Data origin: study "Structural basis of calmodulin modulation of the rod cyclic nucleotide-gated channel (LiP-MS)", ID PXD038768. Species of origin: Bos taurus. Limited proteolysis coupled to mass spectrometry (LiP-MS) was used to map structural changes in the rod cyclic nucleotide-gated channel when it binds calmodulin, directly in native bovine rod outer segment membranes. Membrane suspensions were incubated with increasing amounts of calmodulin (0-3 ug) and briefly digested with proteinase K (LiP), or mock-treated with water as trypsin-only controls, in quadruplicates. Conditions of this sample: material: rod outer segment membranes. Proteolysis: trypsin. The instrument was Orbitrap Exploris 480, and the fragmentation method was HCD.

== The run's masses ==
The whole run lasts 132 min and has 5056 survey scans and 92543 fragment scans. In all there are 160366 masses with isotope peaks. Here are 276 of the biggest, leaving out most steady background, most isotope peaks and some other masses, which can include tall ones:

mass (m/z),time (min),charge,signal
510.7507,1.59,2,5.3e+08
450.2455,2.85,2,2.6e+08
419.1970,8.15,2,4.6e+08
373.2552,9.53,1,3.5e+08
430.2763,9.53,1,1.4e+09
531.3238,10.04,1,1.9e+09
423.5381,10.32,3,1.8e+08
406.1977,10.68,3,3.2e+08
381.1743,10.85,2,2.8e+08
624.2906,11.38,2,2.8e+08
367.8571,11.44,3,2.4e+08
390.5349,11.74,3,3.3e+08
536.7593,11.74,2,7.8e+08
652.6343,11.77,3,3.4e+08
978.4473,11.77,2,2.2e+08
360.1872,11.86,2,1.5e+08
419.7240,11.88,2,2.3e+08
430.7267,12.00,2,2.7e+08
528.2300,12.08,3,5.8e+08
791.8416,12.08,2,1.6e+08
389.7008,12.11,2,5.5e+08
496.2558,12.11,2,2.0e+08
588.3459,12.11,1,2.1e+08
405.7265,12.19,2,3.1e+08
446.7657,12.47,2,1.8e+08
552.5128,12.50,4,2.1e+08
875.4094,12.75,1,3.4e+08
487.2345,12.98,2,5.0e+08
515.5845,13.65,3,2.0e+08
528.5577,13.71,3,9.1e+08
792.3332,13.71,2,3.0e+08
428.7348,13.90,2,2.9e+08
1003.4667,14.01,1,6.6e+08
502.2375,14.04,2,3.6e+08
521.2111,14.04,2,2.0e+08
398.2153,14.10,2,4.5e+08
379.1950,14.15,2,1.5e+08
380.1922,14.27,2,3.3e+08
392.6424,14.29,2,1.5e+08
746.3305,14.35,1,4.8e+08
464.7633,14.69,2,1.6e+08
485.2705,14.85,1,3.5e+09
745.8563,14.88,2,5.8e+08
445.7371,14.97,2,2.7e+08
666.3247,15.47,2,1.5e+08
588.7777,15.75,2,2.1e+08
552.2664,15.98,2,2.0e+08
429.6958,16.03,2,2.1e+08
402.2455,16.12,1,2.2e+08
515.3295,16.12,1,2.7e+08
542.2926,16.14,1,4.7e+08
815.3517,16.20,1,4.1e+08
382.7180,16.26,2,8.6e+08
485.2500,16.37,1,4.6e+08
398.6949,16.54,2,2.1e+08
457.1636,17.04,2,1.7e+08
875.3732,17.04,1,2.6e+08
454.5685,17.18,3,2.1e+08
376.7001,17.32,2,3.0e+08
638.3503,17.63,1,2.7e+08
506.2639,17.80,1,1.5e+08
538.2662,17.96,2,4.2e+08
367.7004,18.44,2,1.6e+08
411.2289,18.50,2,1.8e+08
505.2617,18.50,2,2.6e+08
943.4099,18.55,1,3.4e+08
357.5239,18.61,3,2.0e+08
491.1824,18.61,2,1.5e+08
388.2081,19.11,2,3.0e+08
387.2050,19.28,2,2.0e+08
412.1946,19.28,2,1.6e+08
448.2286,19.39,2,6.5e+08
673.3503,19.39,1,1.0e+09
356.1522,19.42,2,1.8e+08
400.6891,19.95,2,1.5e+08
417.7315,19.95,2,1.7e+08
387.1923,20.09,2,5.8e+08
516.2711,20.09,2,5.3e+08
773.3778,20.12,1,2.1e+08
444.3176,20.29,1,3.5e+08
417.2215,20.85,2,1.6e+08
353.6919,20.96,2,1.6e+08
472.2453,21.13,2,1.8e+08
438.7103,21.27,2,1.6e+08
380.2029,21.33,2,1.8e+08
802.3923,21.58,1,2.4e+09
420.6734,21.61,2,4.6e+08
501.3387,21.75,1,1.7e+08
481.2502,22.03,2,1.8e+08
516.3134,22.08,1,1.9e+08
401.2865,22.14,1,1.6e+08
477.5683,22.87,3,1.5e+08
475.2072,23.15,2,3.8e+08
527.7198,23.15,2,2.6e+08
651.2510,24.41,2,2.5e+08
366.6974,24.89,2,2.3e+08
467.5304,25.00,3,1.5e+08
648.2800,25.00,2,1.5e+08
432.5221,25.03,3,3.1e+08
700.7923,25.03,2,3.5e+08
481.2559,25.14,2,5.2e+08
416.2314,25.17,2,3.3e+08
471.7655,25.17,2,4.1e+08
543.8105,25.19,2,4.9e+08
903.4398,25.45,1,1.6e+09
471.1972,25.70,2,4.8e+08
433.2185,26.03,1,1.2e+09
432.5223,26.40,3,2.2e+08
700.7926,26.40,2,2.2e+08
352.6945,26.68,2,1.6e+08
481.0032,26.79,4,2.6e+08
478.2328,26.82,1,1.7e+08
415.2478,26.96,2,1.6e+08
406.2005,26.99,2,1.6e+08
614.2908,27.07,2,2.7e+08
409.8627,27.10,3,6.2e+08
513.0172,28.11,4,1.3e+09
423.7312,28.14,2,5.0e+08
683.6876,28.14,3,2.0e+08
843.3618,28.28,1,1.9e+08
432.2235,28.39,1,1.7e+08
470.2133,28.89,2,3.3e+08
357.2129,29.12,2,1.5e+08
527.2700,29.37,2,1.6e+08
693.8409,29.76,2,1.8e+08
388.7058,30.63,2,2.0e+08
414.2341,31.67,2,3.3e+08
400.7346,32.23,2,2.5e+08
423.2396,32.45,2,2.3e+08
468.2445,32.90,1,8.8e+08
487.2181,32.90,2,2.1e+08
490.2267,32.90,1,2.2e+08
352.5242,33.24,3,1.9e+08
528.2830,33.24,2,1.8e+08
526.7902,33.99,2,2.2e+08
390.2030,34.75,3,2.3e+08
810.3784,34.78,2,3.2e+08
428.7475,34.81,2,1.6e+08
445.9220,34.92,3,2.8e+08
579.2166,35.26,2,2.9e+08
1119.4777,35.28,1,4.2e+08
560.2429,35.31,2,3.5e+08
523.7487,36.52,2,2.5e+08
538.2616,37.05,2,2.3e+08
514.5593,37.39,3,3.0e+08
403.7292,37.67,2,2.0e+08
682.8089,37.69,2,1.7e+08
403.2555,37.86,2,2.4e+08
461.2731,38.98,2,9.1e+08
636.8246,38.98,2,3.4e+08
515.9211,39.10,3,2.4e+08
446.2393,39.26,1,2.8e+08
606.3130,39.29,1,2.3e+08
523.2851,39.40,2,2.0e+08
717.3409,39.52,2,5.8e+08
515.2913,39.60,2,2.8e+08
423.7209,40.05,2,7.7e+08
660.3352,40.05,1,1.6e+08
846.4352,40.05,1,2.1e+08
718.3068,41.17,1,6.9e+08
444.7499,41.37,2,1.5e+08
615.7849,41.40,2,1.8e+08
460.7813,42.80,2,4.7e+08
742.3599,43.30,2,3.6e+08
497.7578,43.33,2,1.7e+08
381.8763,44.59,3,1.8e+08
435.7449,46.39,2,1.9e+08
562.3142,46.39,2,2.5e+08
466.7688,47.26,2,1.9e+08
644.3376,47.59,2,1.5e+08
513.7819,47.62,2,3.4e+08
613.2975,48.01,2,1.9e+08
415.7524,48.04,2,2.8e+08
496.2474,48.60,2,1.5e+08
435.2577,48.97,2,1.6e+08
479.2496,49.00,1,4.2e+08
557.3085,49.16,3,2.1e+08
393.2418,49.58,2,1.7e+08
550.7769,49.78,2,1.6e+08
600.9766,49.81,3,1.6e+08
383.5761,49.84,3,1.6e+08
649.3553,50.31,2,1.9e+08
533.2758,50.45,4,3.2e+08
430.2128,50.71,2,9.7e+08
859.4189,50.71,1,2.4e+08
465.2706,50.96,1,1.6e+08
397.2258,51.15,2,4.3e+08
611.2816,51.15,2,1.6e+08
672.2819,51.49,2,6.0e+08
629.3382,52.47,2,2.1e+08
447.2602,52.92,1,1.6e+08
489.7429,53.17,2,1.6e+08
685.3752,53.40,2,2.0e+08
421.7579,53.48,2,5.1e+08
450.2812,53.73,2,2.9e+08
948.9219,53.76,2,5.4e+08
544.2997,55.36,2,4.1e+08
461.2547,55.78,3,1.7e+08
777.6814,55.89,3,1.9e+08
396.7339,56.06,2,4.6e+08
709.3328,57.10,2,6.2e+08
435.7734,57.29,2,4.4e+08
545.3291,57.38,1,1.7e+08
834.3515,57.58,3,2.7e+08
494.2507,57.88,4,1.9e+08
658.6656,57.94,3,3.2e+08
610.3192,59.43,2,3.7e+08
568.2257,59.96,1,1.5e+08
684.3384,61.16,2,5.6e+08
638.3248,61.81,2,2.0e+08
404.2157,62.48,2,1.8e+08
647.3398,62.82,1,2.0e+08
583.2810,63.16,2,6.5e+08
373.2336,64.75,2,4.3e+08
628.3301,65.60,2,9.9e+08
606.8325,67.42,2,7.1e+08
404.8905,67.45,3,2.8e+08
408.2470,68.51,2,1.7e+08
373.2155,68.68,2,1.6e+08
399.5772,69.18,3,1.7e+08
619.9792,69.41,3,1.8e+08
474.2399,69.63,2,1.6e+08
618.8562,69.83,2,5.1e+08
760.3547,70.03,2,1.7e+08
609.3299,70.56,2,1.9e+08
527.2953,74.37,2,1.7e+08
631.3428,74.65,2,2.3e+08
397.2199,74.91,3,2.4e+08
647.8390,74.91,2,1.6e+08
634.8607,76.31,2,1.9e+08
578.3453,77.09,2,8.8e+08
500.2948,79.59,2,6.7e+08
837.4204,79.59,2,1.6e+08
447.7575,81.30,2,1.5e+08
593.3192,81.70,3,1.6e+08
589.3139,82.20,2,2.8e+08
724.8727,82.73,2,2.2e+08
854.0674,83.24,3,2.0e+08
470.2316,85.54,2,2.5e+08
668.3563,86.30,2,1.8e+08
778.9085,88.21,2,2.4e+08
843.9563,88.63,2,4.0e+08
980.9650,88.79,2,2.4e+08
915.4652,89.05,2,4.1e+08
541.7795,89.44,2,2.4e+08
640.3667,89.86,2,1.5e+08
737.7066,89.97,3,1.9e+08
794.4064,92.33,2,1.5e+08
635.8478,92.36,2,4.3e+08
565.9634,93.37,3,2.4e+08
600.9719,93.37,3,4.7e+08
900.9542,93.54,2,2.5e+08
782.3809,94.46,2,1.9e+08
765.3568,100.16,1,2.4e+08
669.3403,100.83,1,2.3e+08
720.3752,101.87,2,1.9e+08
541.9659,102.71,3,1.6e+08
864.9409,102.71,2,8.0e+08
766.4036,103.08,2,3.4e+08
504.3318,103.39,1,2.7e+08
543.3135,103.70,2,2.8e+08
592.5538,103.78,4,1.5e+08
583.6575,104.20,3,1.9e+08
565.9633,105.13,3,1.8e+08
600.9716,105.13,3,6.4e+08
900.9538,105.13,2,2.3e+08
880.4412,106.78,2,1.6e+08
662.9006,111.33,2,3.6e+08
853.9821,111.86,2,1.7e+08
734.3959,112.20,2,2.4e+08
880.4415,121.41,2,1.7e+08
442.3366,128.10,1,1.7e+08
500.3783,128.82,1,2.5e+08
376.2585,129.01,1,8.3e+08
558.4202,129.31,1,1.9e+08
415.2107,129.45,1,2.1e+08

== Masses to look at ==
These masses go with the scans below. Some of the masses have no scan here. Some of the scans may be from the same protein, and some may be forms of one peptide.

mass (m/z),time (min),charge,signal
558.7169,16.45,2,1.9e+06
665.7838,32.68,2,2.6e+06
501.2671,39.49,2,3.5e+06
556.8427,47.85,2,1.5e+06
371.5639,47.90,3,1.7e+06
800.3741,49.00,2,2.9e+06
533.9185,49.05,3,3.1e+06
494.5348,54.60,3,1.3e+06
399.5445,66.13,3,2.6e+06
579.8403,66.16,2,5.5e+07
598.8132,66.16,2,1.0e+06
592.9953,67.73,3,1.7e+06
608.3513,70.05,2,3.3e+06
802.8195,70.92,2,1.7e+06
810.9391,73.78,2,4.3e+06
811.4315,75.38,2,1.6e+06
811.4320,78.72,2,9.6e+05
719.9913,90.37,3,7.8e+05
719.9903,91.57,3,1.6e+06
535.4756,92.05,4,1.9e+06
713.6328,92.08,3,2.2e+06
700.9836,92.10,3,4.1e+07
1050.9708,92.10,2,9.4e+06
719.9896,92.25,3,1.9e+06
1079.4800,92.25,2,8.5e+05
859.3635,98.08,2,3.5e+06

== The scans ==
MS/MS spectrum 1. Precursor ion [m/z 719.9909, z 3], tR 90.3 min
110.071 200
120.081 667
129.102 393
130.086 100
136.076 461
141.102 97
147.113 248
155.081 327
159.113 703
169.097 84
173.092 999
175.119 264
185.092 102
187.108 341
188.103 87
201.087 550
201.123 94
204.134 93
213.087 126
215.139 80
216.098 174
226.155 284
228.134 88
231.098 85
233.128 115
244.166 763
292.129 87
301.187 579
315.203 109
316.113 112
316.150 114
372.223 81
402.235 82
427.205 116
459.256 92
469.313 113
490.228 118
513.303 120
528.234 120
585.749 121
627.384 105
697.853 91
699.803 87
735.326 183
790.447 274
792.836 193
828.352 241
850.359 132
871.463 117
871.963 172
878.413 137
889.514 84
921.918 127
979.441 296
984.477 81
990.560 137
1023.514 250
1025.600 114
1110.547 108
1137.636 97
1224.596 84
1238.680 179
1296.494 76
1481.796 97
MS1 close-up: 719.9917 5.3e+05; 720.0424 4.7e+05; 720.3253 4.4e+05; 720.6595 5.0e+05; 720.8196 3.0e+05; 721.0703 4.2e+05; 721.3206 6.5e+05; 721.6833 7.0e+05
Fragment assignments:
m/z 110.071: imm(H)
m/z 120.081: imm(F)
m/z 129.102: y1-H2O
m/z 130.086: y1-NH3
m/z 136.076: imm(Y)
m/z 147.113: y1
m/z 173.092: a2
m/z 201.087: b2
m/z 226.155: y2-H2O
m/z 244.166: y2
m/z 315.203: y3
m/z 316.113: b3
m/z 402.235: y4
m/z 790.447: y7
m/z 878.413: y14(2+)
m/z 979.441: y16(2+)
Peptide candidates:
1) AEDSGEYH(+57.02)C(+57.02)VYQFLSAPK | very low
Protein: Neuroplastin (NPTN, A0A3Q1LL79), if the peptide is right

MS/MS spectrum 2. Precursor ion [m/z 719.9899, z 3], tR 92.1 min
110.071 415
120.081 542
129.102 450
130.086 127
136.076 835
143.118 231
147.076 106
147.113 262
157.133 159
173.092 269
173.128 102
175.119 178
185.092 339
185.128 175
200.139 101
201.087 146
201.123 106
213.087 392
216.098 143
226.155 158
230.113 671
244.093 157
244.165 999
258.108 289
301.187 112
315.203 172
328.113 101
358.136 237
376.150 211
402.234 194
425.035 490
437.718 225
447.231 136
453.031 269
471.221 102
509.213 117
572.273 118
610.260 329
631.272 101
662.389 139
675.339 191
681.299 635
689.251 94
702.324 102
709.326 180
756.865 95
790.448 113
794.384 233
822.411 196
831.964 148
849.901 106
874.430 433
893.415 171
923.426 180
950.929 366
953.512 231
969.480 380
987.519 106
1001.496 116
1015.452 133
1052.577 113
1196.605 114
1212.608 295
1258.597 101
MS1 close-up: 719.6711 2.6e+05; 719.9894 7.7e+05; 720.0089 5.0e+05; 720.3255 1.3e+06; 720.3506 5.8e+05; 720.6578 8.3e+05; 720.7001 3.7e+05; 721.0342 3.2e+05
Fragment assignments:
m/z 110.071: imm(H)
m/z 120.081: imm(F)
m/z 129.102: y1-H2O
m/z 130.086: y1-NH3
m/z 136.076: imm(Y)
m/z 147.113: y1
m/z 173.128: LS-CO internal
m/z 201.123: LS internal
m/z 226.155: y2-H2O
m/z 230.113: a2
m/z 244.165: y2
m/z 258.108: b2
m/z 315.203: y3
m/z 402.234: y4
m/z 662.389: y6
m/z 675.339: y11(2+)
m/z 756.865: y12(2+)
m/z 790.448: y7
m/z 849.901: y14(2+)
m/z 893.415: y15(2+)
m/z 950.929: y16(2+)
m/z 953.512: y8
m/z 1015.452: y17(2+)
m/z 1052.577: y9
m/z 1212.608: y10
Peptide candidates:
1) (+57.02)-AEDSGEYHC(+57.02)VYQFLSAPK | high
Protein: Neuroplastin (NPTN, A0A3Q1LL79)

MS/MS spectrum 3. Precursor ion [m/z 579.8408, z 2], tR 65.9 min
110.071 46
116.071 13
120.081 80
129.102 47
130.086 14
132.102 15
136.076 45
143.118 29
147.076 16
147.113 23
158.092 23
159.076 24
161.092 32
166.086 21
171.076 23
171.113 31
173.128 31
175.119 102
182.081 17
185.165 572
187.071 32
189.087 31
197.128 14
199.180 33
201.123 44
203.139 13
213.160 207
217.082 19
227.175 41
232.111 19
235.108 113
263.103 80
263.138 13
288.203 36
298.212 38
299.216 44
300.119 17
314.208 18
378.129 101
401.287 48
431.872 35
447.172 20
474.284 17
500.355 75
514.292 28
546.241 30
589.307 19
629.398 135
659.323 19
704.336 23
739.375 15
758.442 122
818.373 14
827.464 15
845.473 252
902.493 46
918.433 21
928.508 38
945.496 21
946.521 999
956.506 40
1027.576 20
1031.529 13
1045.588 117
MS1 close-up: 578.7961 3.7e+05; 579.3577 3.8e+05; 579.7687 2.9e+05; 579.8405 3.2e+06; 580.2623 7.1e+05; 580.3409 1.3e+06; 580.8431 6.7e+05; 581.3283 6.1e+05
Fragment assignments:
m/z 158.092: y1-NH3
m/z 161.092: TS-CO internal
m/z 171.076: TS-H2O internal
m/z 173.128: VT-CO internal
m/z 175.119: y1
m/z 185.165: a2
m/z 189.087: TS internal
m/z 199.180: II-CO internal
m/z 201.123: VT internal
m/z 213.160: b2
m/z 217.082: SE internal
m/z 227.175: II internal
m/z 288.203: y2
m/z 314.208: b3
m/z 401.287: y3
m/z 447.172: TSEE internal
m/z 500.355: y4
m/z 514.292: y9-H2O(2+)
m/z 629.398: y5
m/z 659.323: b6
m/z 758.442: y6
m/z 827.464: y7-H2O
m/z 845.473: y7
m/z 928.508: y8-H2O
m/z 946.521: y8
m/z 1027.576: y9-H2O
m/z 1045.588: y9
Peptide candidates:
1) IVTSEEVIIR | very high
Protein: Neuroplastin (NPTN, A0A3Q1LL79)

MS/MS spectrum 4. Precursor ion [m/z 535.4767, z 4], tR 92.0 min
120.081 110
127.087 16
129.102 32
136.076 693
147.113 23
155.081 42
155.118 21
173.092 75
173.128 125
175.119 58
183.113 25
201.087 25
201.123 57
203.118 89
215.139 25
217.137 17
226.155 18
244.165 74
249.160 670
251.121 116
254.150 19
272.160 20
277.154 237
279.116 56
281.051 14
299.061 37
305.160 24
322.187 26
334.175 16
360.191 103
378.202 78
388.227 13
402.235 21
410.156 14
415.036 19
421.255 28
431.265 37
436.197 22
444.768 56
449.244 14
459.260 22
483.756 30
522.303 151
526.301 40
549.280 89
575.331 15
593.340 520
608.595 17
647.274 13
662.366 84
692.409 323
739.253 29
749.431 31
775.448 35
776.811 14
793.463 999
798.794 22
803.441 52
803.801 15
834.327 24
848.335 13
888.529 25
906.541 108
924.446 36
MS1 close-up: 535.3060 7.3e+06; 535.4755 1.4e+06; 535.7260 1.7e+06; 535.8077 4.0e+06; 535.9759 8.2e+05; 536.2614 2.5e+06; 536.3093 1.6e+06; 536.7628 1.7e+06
Fragment assignments:
m/z 120.081: imm(F)
m/z 129.102: y1-H2O
m/z 136.076: imm(Y)
m/z 147.113: y1
m/z 173.092: a2
m/z 201.087: b2
m/z 226.155: y2-H2O
m/z 244.165: y2
m/z 249.160: y5-H2O(2+)
m/z 254.150: LSA-H2O internal
m/z 272.160: LSA internal
m/z 402.235: y4
m/z 608.595: y15(3+)
m/z 739.253: b12(2+)
Peptide candidates:
1) AEDSGEYHC(+57.02)VYQFLSAPK with a potassium ion in place of a proton (+37.956 Da) (unlocalised) | very low
Protein: Neuroplastin (NPTN, A0A3Q1LL79), if the peptide is right

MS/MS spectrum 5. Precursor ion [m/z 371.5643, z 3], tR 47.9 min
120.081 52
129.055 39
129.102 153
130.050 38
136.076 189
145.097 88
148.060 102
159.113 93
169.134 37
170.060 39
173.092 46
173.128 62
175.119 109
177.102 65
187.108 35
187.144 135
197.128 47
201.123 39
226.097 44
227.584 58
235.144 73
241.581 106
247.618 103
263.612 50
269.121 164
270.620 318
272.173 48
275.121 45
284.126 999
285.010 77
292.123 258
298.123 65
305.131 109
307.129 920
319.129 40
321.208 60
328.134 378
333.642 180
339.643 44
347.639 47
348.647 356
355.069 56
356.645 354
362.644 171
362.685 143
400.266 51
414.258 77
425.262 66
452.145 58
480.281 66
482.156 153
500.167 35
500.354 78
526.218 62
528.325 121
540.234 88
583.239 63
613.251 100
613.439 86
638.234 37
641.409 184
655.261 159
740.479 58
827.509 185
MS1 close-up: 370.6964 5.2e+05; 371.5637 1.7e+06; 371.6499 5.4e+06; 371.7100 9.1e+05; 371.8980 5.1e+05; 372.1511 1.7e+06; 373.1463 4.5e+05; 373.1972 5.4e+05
Fragment assignments:
m/z 145.097: a2
m/z 173.092: b2
m/z 175.119: y1
m/z 272.173: y2
m/z 321.208: y5(2+)
m/z 400.266: y3
m/z 414.258: y7(2+)
m/z 528.325: y4
m/z 641.409: y5
m/z 740.479: y6
m/z 827.509: y7
Peptide candidates:
1) ATISVLQKPR | high
Protein: Neuroplastin (NPTN, A0A3Q1LL79)

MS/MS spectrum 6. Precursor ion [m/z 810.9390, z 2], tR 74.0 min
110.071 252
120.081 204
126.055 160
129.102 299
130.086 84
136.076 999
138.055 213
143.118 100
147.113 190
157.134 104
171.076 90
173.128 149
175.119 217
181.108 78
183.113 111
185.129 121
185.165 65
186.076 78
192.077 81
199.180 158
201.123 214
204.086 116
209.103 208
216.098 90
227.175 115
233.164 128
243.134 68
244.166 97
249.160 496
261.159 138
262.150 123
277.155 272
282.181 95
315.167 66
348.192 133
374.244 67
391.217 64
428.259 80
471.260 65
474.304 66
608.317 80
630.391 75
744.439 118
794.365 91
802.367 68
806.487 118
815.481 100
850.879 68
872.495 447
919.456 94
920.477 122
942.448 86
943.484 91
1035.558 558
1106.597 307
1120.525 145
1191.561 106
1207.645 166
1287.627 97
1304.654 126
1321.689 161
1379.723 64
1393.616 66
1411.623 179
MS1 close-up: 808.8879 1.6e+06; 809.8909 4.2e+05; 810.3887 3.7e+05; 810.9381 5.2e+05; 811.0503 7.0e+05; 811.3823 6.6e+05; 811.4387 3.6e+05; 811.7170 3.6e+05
Fragment assignments:
m/z 136.076: imm(Y)
m/z 173.128: a2
m/z 175.119: y1
m/z 183.113: b2-H2O
m/z 201.123: b2
m/z 282.181: b3-H2O
m/z 315.167: TVN internal
m/z 474.304: y4
m/z 630.391: y6
m/z 744.439: y7
m/z 815.481: y8
m/z 872.495: y9
m/z 1035.558: y10
m/z 1106.597: y11
m/z 1207.645: y12
m/z 1304.654: y13-NH3
m/z 1321.689: y13
Peptide candidates:
1) VTVNTAYGANGVSVLR | very high
Protein: Neuroplastin (NPTN, A0A3Q1LL79)

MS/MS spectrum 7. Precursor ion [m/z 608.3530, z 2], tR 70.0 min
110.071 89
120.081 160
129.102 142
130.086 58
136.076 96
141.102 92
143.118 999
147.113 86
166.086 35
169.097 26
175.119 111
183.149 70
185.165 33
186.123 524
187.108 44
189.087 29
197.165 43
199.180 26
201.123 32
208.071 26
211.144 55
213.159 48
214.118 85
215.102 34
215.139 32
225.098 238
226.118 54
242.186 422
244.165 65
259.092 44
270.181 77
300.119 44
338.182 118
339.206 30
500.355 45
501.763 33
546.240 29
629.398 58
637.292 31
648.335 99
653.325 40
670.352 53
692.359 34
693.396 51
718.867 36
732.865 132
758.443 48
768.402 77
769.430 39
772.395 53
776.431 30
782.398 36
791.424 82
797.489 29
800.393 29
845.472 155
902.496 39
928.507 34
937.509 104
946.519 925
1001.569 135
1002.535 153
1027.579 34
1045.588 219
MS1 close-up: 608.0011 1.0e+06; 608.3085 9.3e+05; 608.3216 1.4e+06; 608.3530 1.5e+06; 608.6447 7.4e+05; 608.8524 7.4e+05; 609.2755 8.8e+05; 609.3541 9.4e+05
Against scan 3, the neutral mass is about 57.02 Da heavier. Shared peaks include that scan's y1, y4, y5, y6, y7, y8 and y9. Shifted by that mass: scan 3's b2 to 270.181.
Fragment assignments:
m/z 143.118: a1
m/z 175.119: y1
m/z 185.165: VI-CO internal
m/z 189.087: TS internal
m/z 201.123: VT internal
m/z 213.159: VI internal
m/z 242.186: a2
m/z 259.092: EE internal
m/z 270.181: b2
m/z 500.355: y4
m/z 629.398: y5
m/z 758.443: y6
m/z 845.472: y7
m/z 946.519: y8
m/z 1027.579: y9-H2O
m/z 1045.588: y9
Peptide candidates:
1) (+57.02)-IVTSEEVIIR | high
Protein: Neuroplastin (NPTN, A0A3Q1LL79)

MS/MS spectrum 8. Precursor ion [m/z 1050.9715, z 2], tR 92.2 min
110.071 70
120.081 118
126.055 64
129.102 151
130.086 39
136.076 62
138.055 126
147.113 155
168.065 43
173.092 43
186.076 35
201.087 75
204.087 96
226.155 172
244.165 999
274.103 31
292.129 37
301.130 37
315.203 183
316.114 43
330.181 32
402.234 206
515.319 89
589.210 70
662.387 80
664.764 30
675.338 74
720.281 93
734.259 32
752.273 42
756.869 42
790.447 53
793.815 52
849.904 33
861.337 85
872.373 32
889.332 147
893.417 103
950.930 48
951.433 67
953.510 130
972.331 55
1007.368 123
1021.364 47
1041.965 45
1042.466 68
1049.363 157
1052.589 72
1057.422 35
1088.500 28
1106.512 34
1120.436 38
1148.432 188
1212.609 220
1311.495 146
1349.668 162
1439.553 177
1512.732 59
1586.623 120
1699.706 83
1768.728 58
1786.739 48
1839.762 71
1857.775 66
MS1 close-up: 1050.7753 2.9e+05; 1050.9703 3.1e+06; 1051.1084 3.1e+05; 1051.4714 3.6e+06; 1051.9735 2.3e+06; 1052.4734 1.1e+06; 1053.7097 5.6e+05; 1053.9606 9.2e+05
Against scan 2, this peptide measures about 57.02 Da lighter. The peaks in common include scan 2's y7, y8, y10, y11(2+), y12(2+), y14(2+), y15(2+) and y16(2+). Moved by the same mass: that scan's b2 to 201.087.
Fragment assignments:
m/z 110.071: imm(H)
m/z 120.081: imm(F)
m/z 129.102: y1-H2O
m/z 130.086: y1-NH3
m/z 136.076: imm(Y)
m/z 147.113: y1
m/z 173.092: a2
m/z 201.087: b2
m/z 226.155: y2-H2O
m/z 244.165: y2
m/z 274.103: SGE internal
m/z 292.129: YQ internal
m/z 301.130: YH internal
m/z 315.203: y3
m/z 316.114: b3
m/z 402.234: y4
m/z 515.319: y5
m/z 589.210: b6
m/z 662.387: y6
m/z 675.338: y11(2+)
m/z 720.281: b12(2+)
m/z 734.259: b7-H2O
m/z 752.273: b7
m/z 756.869: y12(2+)
m/z 790.447: y7
m/z 793.815: b13(2+)
m/z 849.904: y14(2+)
m/z 861.337: a8
m/z 889.332: b8
m/z 893.417: y15(2+)
m/z 950.930: y16(2+)
m/z 951.433: y16(2+) M+1
m/z 953.510: y8
m/z 1021.364: a9
m/z 1041.965: precursor-H2O(2+)
m/z 1042.466: precursor-NH3(2+)
m/z 1049.363: b9
m/z 1120.436: a10
m/z 1148.432: b10
m/z 1212.609: y10
m/z 1311.495: b11
m/z 1349.668: y11
m/z 1439.553: b12
m/z 1512.732: y12
m/z 1586.623: b13
m/z 1699.706: b14
m/z 1768.728: b15-H2O
m/z 1786.739: b15
m/z 1839.762: b16-H2O
m/z 1857.775: b16
Peptide candidates:
1) AEDSGEYHC(+57.02)VYQFLSAPK | very high
Protein: Neuroplastin (NPTN, A0A3Q1LL79)

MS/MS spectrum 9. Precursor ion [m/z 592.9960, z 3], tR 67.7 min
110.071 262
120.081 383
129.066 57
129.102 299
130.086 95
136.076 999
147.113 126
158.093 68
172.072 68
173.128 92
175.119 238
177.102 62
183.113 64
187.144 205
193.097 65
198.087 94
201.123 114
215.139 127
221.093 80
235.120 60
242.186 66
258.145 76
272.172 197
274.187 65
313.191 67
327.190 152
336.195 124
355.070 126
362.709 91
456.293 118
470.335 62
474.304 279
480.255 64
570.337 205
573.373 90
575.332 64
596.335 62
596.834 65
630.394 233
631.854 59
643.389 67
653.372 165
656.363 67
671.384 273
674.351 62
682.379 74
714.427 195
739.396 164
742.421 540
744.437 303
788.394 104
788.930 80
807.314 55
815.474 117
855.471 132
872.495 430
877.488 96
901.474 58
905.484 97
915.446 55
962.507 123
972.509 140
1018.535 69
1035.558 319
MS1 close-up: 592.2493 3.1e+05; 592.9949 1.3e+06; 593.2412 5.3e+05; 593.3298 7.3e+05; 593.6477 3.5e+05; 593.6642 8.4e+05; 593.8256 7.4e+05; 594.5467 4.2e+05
Relative to scan 6, the neutral mass is about 156.10 Da heavier. The peaks in common include scan 6's y1, y4, y6, y7, y8, y9 and y10.
Fragment assignments:
m/z 120.081: b2-NH3(2+)
m/z 129.066: GA internal
m/z 136.076: imm(Y)
m/z 158.093: y1-NH3
m/z 172.072: NG internal
m/z 173.128: VT-CO internal
m/z 175.119: y1
m/z 183.113: VT-H2O internal
m/z 193.097: YG-CO internal
m/z 201.123: VT internal
m/z 221.093: YG internal
m/z 327.190: b6-H2O(2+)
m/z 336.195: b6(2+)
m/z 362.709: b7-H2O(2+)
m/z 456.293: b4
m/z 474.304: y4
m/z 570.337: b5
m/z 573.373: y5
m/z 630.394: y6
m/z 643.389: a6
m/z 653.372: b6-H2O
m/z 671.384: b6
m/z 714.427: a7
m/z 742.421: b7
m/z 744.437: y7
m/z 815.474: y8
m/z 855.471: y9-NH3
m/z 872.495: y9
m/z 877.488: a8
m/z 905.484: b8
m/z 962.507: b9
m/z 1018.535: y10-NH3
m/z 1035.558: y10
Peptide candidates:
1) RVTVNTAYGANGVSVLR | very high
Protein: Neuroplastin (NPTN, A0A3Q1LL79)

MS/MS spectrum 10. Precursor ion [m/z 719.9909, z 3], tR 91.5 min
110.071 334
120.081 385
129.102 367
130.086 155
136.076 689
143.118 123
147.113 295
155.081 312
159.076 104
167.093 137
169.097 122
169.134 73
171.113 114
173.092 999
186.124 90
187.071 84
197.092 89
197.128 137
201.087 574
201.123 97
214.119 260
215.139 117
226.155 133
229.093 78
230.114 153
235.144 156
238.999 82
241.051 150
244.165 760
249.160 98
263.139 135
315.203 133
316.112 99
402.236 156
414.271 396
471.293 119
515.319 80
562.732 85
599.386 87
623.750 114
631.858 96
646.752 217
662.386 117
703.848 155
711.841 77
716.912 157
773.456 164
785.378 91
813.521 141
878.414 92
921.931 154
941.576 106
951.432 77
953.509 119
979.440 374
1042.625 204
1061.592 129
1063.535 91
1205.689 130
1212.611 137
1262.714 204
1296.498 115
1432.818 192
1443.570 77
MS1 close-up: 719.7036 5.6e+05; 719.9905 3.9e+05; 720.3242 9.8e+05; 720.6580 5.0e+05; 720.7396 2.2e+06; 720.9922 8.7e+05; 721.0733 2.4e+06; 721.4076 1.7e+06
The same precursor as scan 2. A modification may sit on another residue here, which would move the fragments between the two sites. Recurring here: that scan's y1, y2, y3, y4, y6, y8 and y10.
Fragment assignments:
m/z 110.071: imm(H)
m/z 120.081: imm(F)
m/z 129.102: y1-H2O
m/z 130.086: y1-NH3
m/z 136.076: imm(Y)
m/z 147.113: y1
m/z 159.076: SA internal
m/z 169.097: AP internal
m/z 173.092: a2
m/z 187.071: GE internal
m/z 201.087: b2
m/z 201.123: LS internal
m/z 226.155: y2-H2O
m/z 235.144: VY-CO internal
m/z 244.165: y2
m/z 249.160: y5-H2O(2+)
m/z 263.139: VY internal
m/z 315.203: y3
m/z 316.112: b3
m/z 402.236: y4
m/z 515.319: y5
m/z 662.386: y6
m/z 703.848: y11(2+)
m/z 785.378: y12(2+)
m/z 878.414: y14(2+)
m/z 921.931: y15(2+)
m/z 953.509: y8
m/z 979.440: y16(2+)
m/z 1212.611: y10
Peptide candidates:
1) AEDSGEYH(+57.02)C(+57.02)VYQFLSAPK | high
Protein: Neuroplastin (NPTN, A0A3Q1LL79)

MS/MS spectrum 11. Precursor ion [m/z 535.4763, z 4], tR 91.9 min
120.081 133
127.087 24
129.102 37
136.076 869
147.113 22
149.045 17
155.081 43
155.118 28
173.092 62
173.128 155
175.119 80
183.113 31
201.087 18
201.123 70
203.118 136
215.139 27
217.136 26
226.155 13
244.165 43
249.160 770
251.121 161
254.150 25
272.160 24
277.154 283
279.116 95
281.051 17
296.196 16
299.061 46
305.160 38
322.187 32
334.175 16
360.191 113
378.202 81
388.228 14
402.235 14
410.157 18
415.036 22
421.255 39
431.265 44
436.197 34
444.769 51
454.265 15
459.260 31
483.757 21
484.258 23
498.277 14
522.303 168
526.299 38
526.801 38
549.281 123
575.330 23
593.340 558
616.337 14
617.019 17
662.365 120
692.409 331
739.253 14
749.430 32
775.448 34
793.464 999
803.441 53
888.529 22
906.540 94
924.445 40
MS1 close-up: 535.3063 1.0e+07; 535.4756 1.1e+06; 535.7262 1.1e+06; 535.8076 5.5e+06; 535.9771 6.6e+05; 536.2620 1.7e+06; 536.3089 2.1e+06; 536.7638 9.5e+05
Fragment assignments:
m/z 120.081: imm(F)
m/z 129.102: y1-H2O
m/z 136.076: imm(Y)
m/z 147.113: y1
m/z 173.092: a2
m/z 201.087: b2
m/z 226.155: y2-H2O
m/z 244.165: y2
m/z 249.160: y5-H2O(2+)
m/z 254.150: LSA-H2O internal
m/z 272.160: LSA internal
m/z 402.235: y4
m/z 739.253: b12(2+)
Peptide candidates:
1) AEDSGEYHC(+57.02)VYQFLSAPK and a calcium ion in place of two protons (+37.947 Da), position not fixed by the fragments | low
Protein: Neuroplastin (NPTN, A0A3Q1LL79), if the peptide is right

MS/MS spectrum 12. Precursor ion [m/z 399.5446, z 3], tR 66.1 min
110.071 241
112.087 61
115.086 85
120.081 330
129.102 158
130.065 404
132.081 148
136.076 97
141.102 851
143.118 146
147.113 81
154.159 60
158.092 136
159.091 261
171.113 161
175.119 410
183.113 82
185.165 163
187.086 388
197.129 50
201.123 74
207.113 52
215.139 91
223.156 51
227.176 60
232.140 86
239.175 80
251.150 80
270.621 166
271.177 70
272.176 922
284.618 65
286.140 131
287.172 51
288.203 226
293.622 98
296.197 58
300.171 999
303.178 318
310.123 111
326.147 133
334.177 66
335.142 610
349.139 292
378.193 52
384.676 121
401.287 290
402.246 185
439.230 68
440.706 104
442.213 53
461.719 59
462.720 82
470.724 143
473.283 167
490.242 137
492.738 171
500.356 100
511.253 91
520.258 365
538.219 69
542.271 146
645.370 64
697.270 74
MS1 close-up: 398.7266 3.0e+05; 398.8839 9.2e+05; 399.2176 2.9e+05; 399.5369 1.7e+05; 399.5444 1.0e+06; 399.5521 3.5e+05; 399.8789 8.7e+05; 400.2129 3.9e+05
Against scan 3, this peptide measures about 37.94 Da heavier. The peaks in common include scan 3's y1, y2, y3 and y4. Shifted by that mass: scan 3's b6 to 697.270.
Fragment assignments:
m/z 112.087: imm(R-NH3)
m/z 158.092: y1-NH3
m/z 175.119: y1
m/z 185.165: a2
m/z 271.177: y2-NH3
m/z 288.203: y2
m/z 296.197: b3-H2O
m/z 334.177: y5(2+)
m/z 401.287: y3
m/z 442.213: y7(2+)
m/z 492.738: y8(2+)
m/z 500.356: y4
m/z 542.271: y9(2+)
m/z 697.270: b6
Peptide candidates:
1) IVTSEEVIIR with a calcium ion in place of two protons (+37.947 Da) (unlocalised) | high
Protein: Neuroplastin (NPTN, A0A3Q1LL79)

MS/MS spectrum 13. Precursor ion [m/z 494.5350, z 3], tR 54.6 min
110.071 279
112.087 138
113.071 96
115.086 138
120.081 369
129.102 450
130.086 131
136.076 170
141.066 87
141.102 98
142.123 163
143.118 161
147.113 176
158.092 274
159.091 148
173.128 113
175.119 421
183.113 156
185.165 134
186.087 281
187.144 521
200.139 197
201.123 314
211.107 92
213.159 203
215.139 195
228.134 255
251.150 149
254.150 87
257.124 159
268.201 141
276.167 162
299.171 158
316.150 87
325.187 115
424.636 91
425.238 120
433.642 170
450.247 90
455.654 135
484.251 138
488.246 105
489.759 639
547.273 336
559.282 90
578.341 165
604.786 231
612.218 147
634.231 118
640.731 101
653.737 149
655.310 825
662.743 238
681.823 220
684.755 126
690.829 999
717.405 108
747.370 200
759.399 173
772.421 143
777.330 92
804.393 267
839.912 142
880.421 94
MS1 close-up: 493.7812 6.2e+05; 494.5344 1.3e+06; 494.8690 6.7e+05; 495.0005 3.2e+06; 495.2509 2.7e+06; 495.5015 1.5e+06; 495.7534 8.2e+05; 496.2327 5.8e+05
Fragment assignments: no assignments
Peptide candidates: no reliable match

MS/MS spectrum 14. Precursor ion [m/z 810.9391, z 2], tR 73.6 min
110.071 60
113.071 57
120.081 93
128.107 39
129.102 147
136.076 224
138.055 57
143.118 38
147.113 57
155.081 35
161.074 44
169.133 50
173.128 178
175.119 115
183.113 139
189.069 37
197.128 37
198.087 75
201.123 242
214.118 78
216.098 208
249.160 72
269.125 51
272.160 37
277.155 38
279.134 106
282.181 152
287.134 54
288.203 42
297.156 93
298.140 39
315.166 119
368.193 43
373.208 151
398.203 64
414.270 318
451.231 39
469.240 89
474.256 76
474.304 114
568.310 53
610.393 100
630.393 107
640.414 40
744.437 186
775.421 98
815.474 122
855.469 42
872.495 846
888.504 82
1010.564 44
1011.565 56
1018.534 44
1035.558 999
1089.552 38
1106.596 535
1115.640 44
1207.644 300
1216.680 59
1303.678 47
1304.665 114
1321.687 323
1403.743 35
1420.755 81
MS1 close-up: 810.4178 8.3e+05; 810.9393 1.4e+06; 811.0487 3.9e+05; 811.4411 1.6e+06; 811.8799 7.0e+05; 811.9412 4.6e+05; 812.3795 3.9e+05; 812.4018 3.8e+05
The same precursor as scan 6 and at about the same time. Shared peaks include that scan's y6, y7, y8, y9, y10, y11, y12 and y13.
Fragment assignments:
m/z 136.076: imm(Y)
m/z 173.128: a2
m/z 175.119: y1
m/z 183.113: b2-H2O
m/z 198.087: NT-H2O internal
m/z 201.123: b2
m/z 214.118: VN internal
m/z 216.098: NT internal
m/z 269.125: NTA-H2O internal
m/z 282.181: b3-H2O
m/z 287.134: NTA internal
m/z 288.203: y2
m/z 297.156: TVN-H2O internal
m/z 315.166: TVN internal
m/z 474.304: y4
m/z 568.310: b6-H2O
m/z 630.393: y6
m/z 744.437: y7
m/z 815.474: y8
m/z 855.469: y9-NH3
m/z 872.495: y9
m/z 1018.534: y10-NH3
m/z 1035.558: y10
m/z 1106.596: y11
m/z 1207.644: y12
m/z 1303.678: y13-H2O
m/z 1304.665: y13-NH3
m/z 1321.687: y13
m/z 1420.755: y14
Peptide candidates:
1) VTVNTAYGANGVSVLR | very high
Protein: Neuroplastin (NPTN, A0A3Q1LL79)

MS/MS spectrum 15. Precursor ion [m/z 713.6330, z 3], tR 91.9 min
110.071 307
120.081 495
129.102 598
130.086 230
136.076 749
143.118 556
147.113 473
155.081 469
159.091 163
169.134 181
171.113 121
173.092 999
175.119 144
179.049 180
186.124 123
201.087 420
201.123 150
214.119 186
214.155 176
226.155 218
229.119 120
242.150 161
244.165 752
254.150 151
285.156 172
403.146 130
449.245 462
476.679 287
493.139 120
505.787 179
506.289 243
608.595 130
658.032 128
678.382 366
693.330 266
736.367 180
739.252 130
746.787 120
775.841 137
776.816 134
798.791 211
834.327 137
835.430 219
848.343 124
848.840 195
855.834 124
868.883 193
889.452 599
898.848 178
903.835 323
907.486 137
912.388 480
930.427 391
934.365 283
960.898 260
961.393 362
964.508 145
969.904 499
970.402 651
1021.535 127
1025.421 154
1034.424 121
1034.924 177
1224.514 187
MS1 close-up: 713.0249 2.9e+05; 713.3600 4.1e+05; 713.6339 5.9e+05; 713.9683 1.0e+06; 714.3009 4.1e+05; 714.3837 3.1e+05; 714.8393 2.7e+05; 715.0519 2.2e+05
Fragment assignments:
m/z 110.071: imm(H)
m/z 120.081: imm(F)
m/z 129.102: y1-H2O
m/z 130.086: y1-NH3
m/z 136.076: imm(Y)
m/z 147.113: y1
m/z 173.092: a2
m/z 201.087: b2
m/z 201.123: LS internal
m/z 226.155: y2-H2O
m/z 244.165: y2
m/z 403.146: b4
m/z 608.595: y15(3+)
m/z 739.252: b12(2+)
m/z 903.835: b15-H2O(2+)
m/z 912.388: y15(2+)
m/z 960.898: y16-H2O(2+)
m/z 961.393: y16-NH3(2+)
m/z 969.904: y16(2+)
m/z 970.402: y16(2+) M+1
m/z 1025.421: y17-H2O(2+)
m/z 1034.424: y17(2+)
m/z 1034.924: y17(2+) M+1
Peptide candidates:
1) AEDSGEYHC(+57.02)VYQFLSAPK with a calcium ion in place of two protons (+37.947 Da) (unlocalised) | low
Protein: Neuroplastin (NPTN, A0A3Q1LL79), if the peptide is right

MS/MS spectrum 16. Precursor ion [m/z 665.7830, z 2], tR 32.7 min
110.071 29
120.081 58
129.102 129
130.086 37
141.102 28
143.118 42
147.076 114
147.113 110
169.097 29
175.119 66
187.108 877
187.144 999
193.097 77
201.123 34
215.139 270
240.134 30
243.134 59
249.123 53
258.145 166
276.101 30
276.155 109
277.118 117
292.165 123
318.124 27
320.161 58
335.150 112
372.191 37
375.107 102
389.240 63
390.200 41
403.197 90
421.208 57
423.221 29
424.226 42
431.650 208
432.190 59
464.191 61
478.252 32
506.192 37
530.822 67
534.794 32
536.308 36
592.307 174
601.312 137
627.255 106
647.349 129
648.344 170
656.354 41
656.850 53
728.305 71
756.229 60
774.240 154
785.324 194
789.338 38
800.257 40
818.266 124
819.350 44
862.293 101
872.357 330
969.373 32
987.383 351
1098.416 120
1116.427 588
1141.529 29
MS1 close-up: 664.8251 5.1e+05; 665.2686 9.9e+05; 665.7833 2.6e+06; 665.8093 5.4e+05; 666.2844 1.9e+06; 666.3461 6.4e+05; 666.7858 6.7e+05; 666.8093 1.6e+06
Fragment assignments:
m/z 175.119: y1
m/z 187.144: a2
m/z 215.139: b2
m/z 243.134: LE internal
m/z 318.124: y2-NH3
m/z 335.150: y2
m/z 464.191: y3
m/z 627.255: y4
m/z 728.305: y5
m/z 785.324: y6
m/z 872.357: y7
m/z 969.373: y8-H2O
m/z 987.383: y8
m/z 1098.416: y9-H2O
m/z 1116.427: y9
Peptide candidates:
1) TLEDSGTYEC(+57.02)R | very high
Protein: Neuroplastin (NPTN, A0A3Q1LL79)

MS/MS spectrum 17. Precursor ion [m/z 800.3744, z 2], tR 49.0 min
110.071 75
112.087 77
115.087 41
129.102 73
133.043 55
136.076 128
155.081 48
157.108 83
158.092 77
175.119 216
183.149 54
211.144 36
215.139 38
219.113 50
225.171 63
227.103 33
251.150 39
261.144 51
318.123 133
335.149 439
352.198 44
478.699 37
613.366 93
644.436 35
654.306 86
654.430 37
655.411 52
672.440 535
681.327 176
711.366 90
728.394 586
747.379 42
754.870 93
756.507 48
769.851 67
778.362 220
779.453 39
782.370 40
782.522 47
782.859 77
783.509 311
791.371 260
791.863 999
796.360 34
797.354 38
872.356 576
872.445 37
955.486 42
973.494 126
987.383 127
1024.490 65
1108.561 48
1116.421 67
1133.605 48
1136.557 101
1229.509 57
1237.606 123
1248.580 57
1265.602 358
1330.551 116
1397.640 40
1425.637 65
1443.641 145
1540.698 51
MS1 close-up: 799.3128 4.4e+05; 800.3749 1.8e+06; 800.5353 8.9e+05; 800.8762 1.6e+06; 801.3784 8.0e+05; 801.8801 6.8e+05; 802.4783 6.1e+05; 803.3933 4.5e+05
Relative to scan 16, the neutral mass is about 269.18 Da heavier. Recurring here: that scan's y1, y2, y7, y8 and y9.
Fragment assignments:
m/z 112.087: imm(R-NH3)
m/z 133.043: imm(C(cam))
m/z 136.076: imm(Y)
m/z 157.108: y1-H2O
m/z 158.092: y1-NH3
m/z 175.119: y1
m/z 215.139: LT internal
m/z 318.123: y2-NH3
m/z 335.149: y2
m/z 613.366: b5
m/z 711.366: b6-NH3
m/z 728.394: b6
m/z 791.371: precursor-H2O(2+)
m/z 791.863: precursor-NH3(2+)
m/z 872.356: y7
m/z 872.445: b8
m/z 955.486: b9-H2O
m/z 973.494: b9
m/z 987.383: y8
m/z 1108.561: a10
m/z 1116.421: y9
m/z 1136.557: b10
m/z 1229.509: y10
m/z 1237.606: a11
m/z 1248.580: b11-NH3
m/z 1265.602: b11
m/z 1330.551: y11
m/z 1397.640: a12
m/z 1425.637: b12
m/z 1443.641: y12
Peptide candidates:
1) RLTLEDSGTYEC(+57.02)R | very high
Protein: Neuroplastin (NPTN, A0A3Q1LL79)

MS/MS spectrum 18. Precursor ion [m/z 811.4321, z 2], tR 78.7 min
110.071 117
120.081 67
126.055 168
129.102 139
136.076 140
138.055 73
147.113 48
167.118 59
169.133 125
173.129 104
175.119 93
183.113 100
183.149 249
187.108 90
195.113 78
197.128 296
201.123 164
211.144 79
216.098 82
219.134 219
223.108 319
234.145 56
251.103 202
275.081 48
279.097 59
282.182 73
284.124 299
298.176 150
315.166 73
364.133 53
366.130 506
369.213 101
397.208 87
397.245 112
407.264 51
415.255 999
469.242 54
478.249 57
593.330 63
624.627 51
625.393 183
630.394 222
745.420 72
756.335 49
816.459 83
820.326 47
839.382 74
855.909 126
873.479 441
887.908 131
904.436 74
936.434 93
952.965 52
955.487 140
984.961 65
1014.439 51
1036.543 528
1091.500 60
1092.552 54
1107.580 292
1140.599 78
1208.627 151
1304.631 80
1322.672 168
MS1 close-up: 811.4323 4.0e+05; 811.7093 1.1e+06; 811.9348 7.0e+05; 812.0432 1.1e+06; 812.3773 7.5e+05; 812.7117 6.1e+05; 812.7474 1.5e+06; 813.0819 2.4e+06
Against scan 14, this peptide measures about 0.99 Da heavier. Shared peaks include scan 14's b2, y1 and y6. Shifted by that mass: scan 14's y7 to 745.420, y8 to 816.459, y9 to 873.479, y10 to 1036.543, y11 to 1107.580.
Fragment assignments:
m/z 136.076: imm(Y)
m/z 173.129: a2
m/z 175.119: y1
m/z 183.113: b2-H2O
m/z 201.123: b2
m/z 282.182: b3-H2O
m/z 315.166: TVN internal
m/z 397.208: b4-NH3
m/z 630.394: y6
m/z 745.420: y7
m/z 816.459: y8
m/z 873.479: y9
m/z 1036.543: y10
m/z 1107.580: y11
m/z 1208.627: y12
m/z 1322.672: y13
Peptide candidates:
1) VTVNTAYGAN(+0.98)GVSVLR | very high
Protein: Neuroplastin (NPTN, A0A3Q1LL79)

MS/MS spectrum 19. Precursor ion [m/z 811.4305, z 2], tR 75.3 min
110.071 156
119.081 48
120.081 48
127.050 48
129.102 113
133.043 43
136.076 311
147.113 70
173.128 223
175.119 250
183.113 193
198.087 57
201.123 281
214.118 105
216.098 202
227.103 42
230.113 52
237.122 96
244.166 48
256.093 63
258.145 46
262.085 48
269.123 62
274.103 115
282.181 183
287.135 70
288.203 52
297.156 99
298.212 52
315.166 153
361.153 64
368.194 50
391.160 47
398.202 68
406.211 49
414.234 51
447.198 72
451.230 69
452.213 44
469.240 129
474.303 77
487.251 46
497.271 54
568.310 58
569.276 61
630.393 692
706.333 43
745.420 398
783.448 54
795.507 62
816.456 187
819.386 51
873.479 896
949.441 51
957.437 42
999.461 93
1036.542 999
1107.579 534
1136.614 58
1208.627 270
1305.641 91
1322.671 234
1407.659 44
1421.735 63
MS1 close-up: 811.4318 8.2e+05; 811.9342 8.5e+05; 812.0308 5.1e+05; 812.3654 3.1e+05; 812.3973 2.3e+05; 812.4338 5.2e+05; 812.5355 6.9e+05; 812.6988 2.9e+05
The same precursor as scan 18, but 3 min earlier. Recurring here: scan 18's y6, y7, y8, y9, y10, y11, y12 and y13.
Fragment assignments:
m/z 136.076: imm(Y)
m/z 173.128: a2
m/z 175.119: y1
m/z 183.113: b2-H2O
m/z 198.087: NT-H2O internal
m/z 201.123: b2
m/z 214.118: VN internal
m/z 216.098: NT internal
m/z 269.123: NTA-H2O internal
m/z 282.181: b3-H2O
m/z 287.135: NTA internal
m/z 288.203: y2
m/z 297.156: TVN-H2O internal
m/z 315.166: TVN internal
m/z 414.234: b4
m/z 474.303: y4
m/z 497.271: b5-H2O
m/z 568.310: b6-H2O
m/z 630.393: y6
m/z 745.420: y7
m/z 816.456: y8
m/z 873.479: y9
m/z 1036.542: y10
m/z 1107.579: y11
m/z 1208.627: y12
m/z 1305.641: y13-NH3
m/z 1322.671: y13
m/z 1421.735: y14
Peptide candidates:
1) VTVNTAYGAN(+0.98)GVSVLR | very high
Protein: Neuroplastin (NPTN, A0A3Q1LL79)

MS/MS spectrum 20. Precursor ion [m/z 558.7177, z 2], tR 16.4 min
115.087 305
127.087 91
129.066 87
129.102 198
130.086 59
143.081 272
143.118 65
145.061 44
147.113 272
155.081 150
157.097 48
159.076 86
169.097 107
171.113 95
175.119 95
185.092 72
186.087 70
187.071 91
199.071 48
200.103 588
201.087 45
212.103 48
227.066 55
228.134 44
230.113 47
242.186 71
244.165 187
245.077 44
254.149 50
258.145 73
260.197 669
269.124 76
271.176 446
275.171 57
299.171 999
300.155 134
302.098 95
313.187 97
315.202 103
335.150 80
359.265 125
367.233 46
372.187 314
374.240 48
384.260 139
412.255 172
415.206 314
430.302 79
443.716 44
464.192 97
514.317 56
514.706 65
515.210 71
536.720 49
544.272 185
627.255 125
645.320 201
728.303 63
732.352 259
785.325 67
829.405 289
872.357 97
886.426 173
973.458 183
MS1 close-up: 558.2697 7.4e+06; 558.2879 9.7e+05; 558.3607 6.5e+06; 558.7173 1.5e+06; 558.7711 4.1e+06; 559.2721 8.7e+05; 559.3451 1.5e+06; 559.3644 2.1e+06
Compared with scan 16, the neutral mass is about 214.13 Da lighter. The peaks in common include scan 16's y1, y2, y3, y4, y5, y6 and y7.
Fragment assignments:
m/z 175.119: y1
m/z 227.066: b2-H2O
m/z 245.077: b2
m/z 335.150: y2
m/z 464.192: y3
m/z 627.255: y4
m/z 728.303: y5
m/z 785.325: y6
m/z 872.357: y7
Peptide candidates:
1) EDSGTYEC(+57.02)R | high
Protein: Neuroplastin (NPTN, A0A3Q1LL79)

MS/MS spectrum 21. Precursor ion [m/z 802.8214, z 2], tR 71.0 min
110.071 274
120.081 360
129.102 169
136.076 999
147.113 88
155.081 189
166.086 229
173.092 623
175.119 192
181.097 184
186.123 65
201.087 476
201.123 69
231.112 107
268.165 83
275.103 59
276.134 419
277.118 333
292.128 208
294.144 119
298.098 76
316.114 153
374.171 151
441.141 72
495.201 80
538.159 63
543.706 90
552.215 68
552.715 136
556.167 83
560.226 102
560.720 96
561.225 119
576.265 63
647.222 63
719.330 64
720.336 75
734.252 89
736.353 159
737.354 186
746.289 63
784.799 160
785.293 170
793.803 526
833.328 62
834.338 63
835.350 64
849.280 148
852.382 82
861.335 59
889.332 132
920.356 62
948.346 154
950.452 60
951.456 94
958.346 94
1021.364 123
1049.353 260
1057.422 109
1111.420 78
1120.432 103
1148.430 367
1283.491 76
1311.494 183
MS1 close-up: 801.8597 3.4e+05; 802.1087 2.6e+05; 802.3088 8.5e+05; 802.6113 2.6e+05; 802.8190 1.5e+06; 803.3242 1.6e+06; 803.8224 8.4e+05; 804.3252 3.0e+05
Against scan 8, this peptide measures about 496.30 Da lighter. Shared peaks include that scan's b2, b3, b8, b9, b10 and b11. Shifted by that mass: that scan's y6 to 166.086 (y1 here), y7 to 294.144 (y2 here).
Fragment assignments:
m/z 110.071: imm(H)
m/z 120.081: imm(F)
m/z 136.076: imm(Y)
m/z 166.086: y1
m/z 173.092: a2
m/z 201.087: b2
m/z 276.134: y2-H2O
m/z 277.118: y2-NH3
m/z 292.128: YQ internal
m/z 294.144: y2
m/z 298.098: HC(+57.02) internal
m/z 316.114: b3
m/z 560.226: YHC(+57.02)V internal
m/z 861.335: a8
m/z 889.332: b8
m/z 1021.364: a9
m/z 1049.353: b9
m/z 1120.432: a10
m/z 1148.430: b10
m/z 1283.491: a11
m/z 1311.494: b11
Peptide candidates:
1) AEDSGEYHC(+57.02)VYQF | very high
Protein: Neuroplastin (NPTN, A0A3Q1LL79)

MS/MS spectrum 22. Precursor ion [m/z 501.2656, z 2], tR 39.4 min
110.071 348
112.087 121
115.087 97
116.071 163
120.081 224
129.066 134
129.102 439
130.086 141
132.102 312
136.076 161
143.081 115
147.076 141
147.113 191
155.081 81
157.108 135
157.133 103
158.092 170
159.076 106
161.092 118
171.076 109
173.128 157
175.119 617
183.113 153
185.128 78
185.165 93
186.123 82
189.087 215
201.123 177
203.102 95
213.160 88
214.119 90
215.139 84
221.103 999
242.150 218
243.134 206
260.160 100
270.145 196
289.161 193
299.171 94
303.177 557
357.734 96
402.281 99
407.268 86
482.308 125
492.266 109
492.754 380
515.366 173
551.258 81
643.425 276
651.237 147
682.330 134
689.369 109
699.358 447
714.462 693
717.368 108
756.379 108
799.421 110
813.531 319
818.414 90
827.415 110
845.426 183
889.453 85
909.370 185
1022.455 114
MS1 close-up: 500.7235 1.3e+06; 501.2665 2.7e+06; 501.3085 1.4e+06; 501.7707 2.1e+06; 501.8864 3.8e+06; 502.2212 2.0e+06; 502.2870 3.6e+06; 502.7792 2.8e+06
Fragment assignments:
m/z 112.087: imm(R-NH3)
m/z 157.108: y1-H2O
m/z 158.092: y1-NH3
m/z 175.119: y1
m/z 303.177: y3
m/z 492.266: precursor-H2O(2+)
m/z 492.754: precursor-NH3(2+)
m/z 682.330: b5-NH3
m/z 699.358: b5
m/z 717.368: y6
m/z 756.379: b6
m/z 799.421: a7
m/z 827.415: b7
m/z 845.426: y7
Peptide candidates:
1) RQLWDGAR | very high
Protein: Neuroplastin (NPTN, A0A3Q1LL79)

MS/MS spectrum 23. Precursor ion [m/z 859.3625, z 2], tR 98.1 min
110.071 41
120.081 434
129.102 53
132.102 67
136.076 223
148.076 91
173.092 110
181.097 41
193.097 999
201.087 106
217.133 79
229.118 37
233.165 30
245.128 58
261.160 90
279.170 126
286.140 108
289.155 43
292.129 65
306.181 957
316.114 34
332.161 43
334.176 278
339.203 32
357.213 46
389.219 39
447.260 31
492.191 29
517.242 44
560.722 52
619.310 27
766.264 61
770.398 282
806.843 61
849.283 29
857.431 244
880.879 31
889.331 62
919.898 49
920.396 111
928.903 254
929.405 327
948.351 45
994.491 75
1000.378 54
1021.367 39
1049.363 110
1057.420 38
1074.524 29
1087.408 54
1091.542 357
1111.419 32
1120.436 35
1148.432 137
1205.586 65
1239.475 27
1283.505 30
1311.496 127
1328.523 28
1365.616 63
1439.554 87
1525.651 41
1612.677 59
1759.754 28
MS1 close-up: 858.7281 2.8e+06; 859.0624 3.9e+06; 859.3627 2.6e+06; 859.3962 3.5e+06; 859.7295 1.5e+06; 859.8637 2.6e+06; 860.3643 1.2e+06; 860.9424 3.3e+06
Relative to scan 21, the neutral mass is about 113.08 Da heavier. The peaks in common include scan 21's b2, b3, b8, b9, b10 and b11. Moved by the same mass: scan 21's y1 to 279.170 (y2 here).
Fragment assignments:
m/z 110.071: imm(H)
m/z 120.081: imm(F)
m/z 132.102: y1
m/z 136.076: imm(Y)
m/z 173.092: a2
m/z 201.087: b2
m/z 261.160: y2-H2O
m/z 279.170: y2
m/z 316.114: b3
m/z 389.219: y3-H2O
m/z 889.331: b8
m/z 1021.367: a9
m/z 1049.363: b9
m/z 1120.436: a10
m/z 1148.432: b10
m/z 1283.505: a11
m/z 1311.496: b11
m/z 1439.554: b12
Peptide candidates:
1) AEDSGEYHC(+57.02)VYQFL | high
Protein: Neuroplastin (NPTN, A0A3Q1LL79)

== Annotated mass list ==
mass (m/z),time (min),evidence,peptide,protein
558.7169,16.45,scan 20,EDSGTYEC(+57.02)R,NPTN
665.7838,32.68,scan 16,TLEDSGTYEC(+57.02)R,NPTN
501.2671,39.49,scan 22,RQLWDGAR,NPTN
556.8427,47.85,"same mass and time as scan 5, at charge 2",ATISVLQKPR,NPTN
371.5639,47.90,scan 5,ATISVLQKPR,NPTN
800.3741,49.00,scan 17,RLTLEDSGTYEC(+57.02)R,NPTN
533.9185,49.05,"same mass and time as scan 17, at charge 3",RLTLEDSGTYEC(+57.02)R,NPTN
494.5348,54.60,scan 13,unknown,-
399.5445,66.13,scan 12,IVTSEEVIIR + a calcium ion in place of two protons (+37.947 Da) (site open),NPTN
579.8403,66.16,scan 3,IVTSEEVIIR,NPTN
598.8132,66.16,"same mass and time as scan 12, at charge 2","IVTSEEVIIR, carrying a calcium ion in place of two protons (+37.947 Da) at an undetermined site",NPTN
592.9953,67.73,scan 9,RVTVNTAYGANGVSVLR,NPTN
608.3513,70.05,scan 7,(+57.02)-IVTSEEVIIR,NPTN
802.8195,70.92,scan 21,AEDSGEYHC(+57.02)VYQF,NPTN
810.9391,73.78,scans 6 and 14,VTVNTAYGANGVSVLR,NPTN
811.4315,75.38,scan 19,VTVNTAYGAN(+0.98)GVSVLR,NPTN
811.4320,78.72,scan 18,VTVNTAYGAN(+0.98)GVSVLR,NPTN
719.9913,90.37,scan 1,AEDSGEYH(+57.02)C(+57.02)VYQFLSAPK (only a guess),"NPTN, if the peptide is right"
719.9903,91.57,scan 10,AEDSGEYH(+57.02)C(+57.02)VYQFLSAPK,NPTN
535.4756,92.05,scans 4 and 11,AEDSGEYHC(+57.02)VYQFLSAPK with a calcium ion in place of two protons (+37.947 Da) (unlocalised) (only a guess),"NPTN, if the peptide is right"
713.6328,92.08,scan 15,AEDSGEYHC(+57.02)VYQFLSAPK with a calcium ion in place of two protons (+37.947 Da) (unlocalised) (only a guess),"NPTN, if the peptide is right"
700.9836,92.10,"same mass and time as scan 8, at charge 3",AEDSGEYHC(+57.02)VYQFLSAPK,NPTN
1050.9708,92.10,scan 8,AEDSGEYHC(+57.02)VYQFLSAPK,NPTN
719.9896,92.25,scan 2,(+57.02)-AEDSGEYHC(+57.02)VYQFLSAPK,NPTN
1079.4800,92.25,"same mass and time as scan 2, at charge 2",(+57.02)-AEDSGEYHC(+57.02)VYQFLSAPK,NPTN
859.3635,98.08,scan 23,AEDSGEYHC(+57.02)VYQFL,NPTN

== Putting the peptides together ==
- Scans 2, 3, 5, 6, 7, 8, 9, 10, 12, 14, 16, 17, 18, 19, 20, 21, 22 and 23: 11 peptides of Neuroplastin (NPTN, A0A3Q1LL79). These scans cover residues 76-83, 86-102, 105-117, 140-159 and 210-227 of its 398 residues. Scans 1, 4, 11 and 15 may belong here too.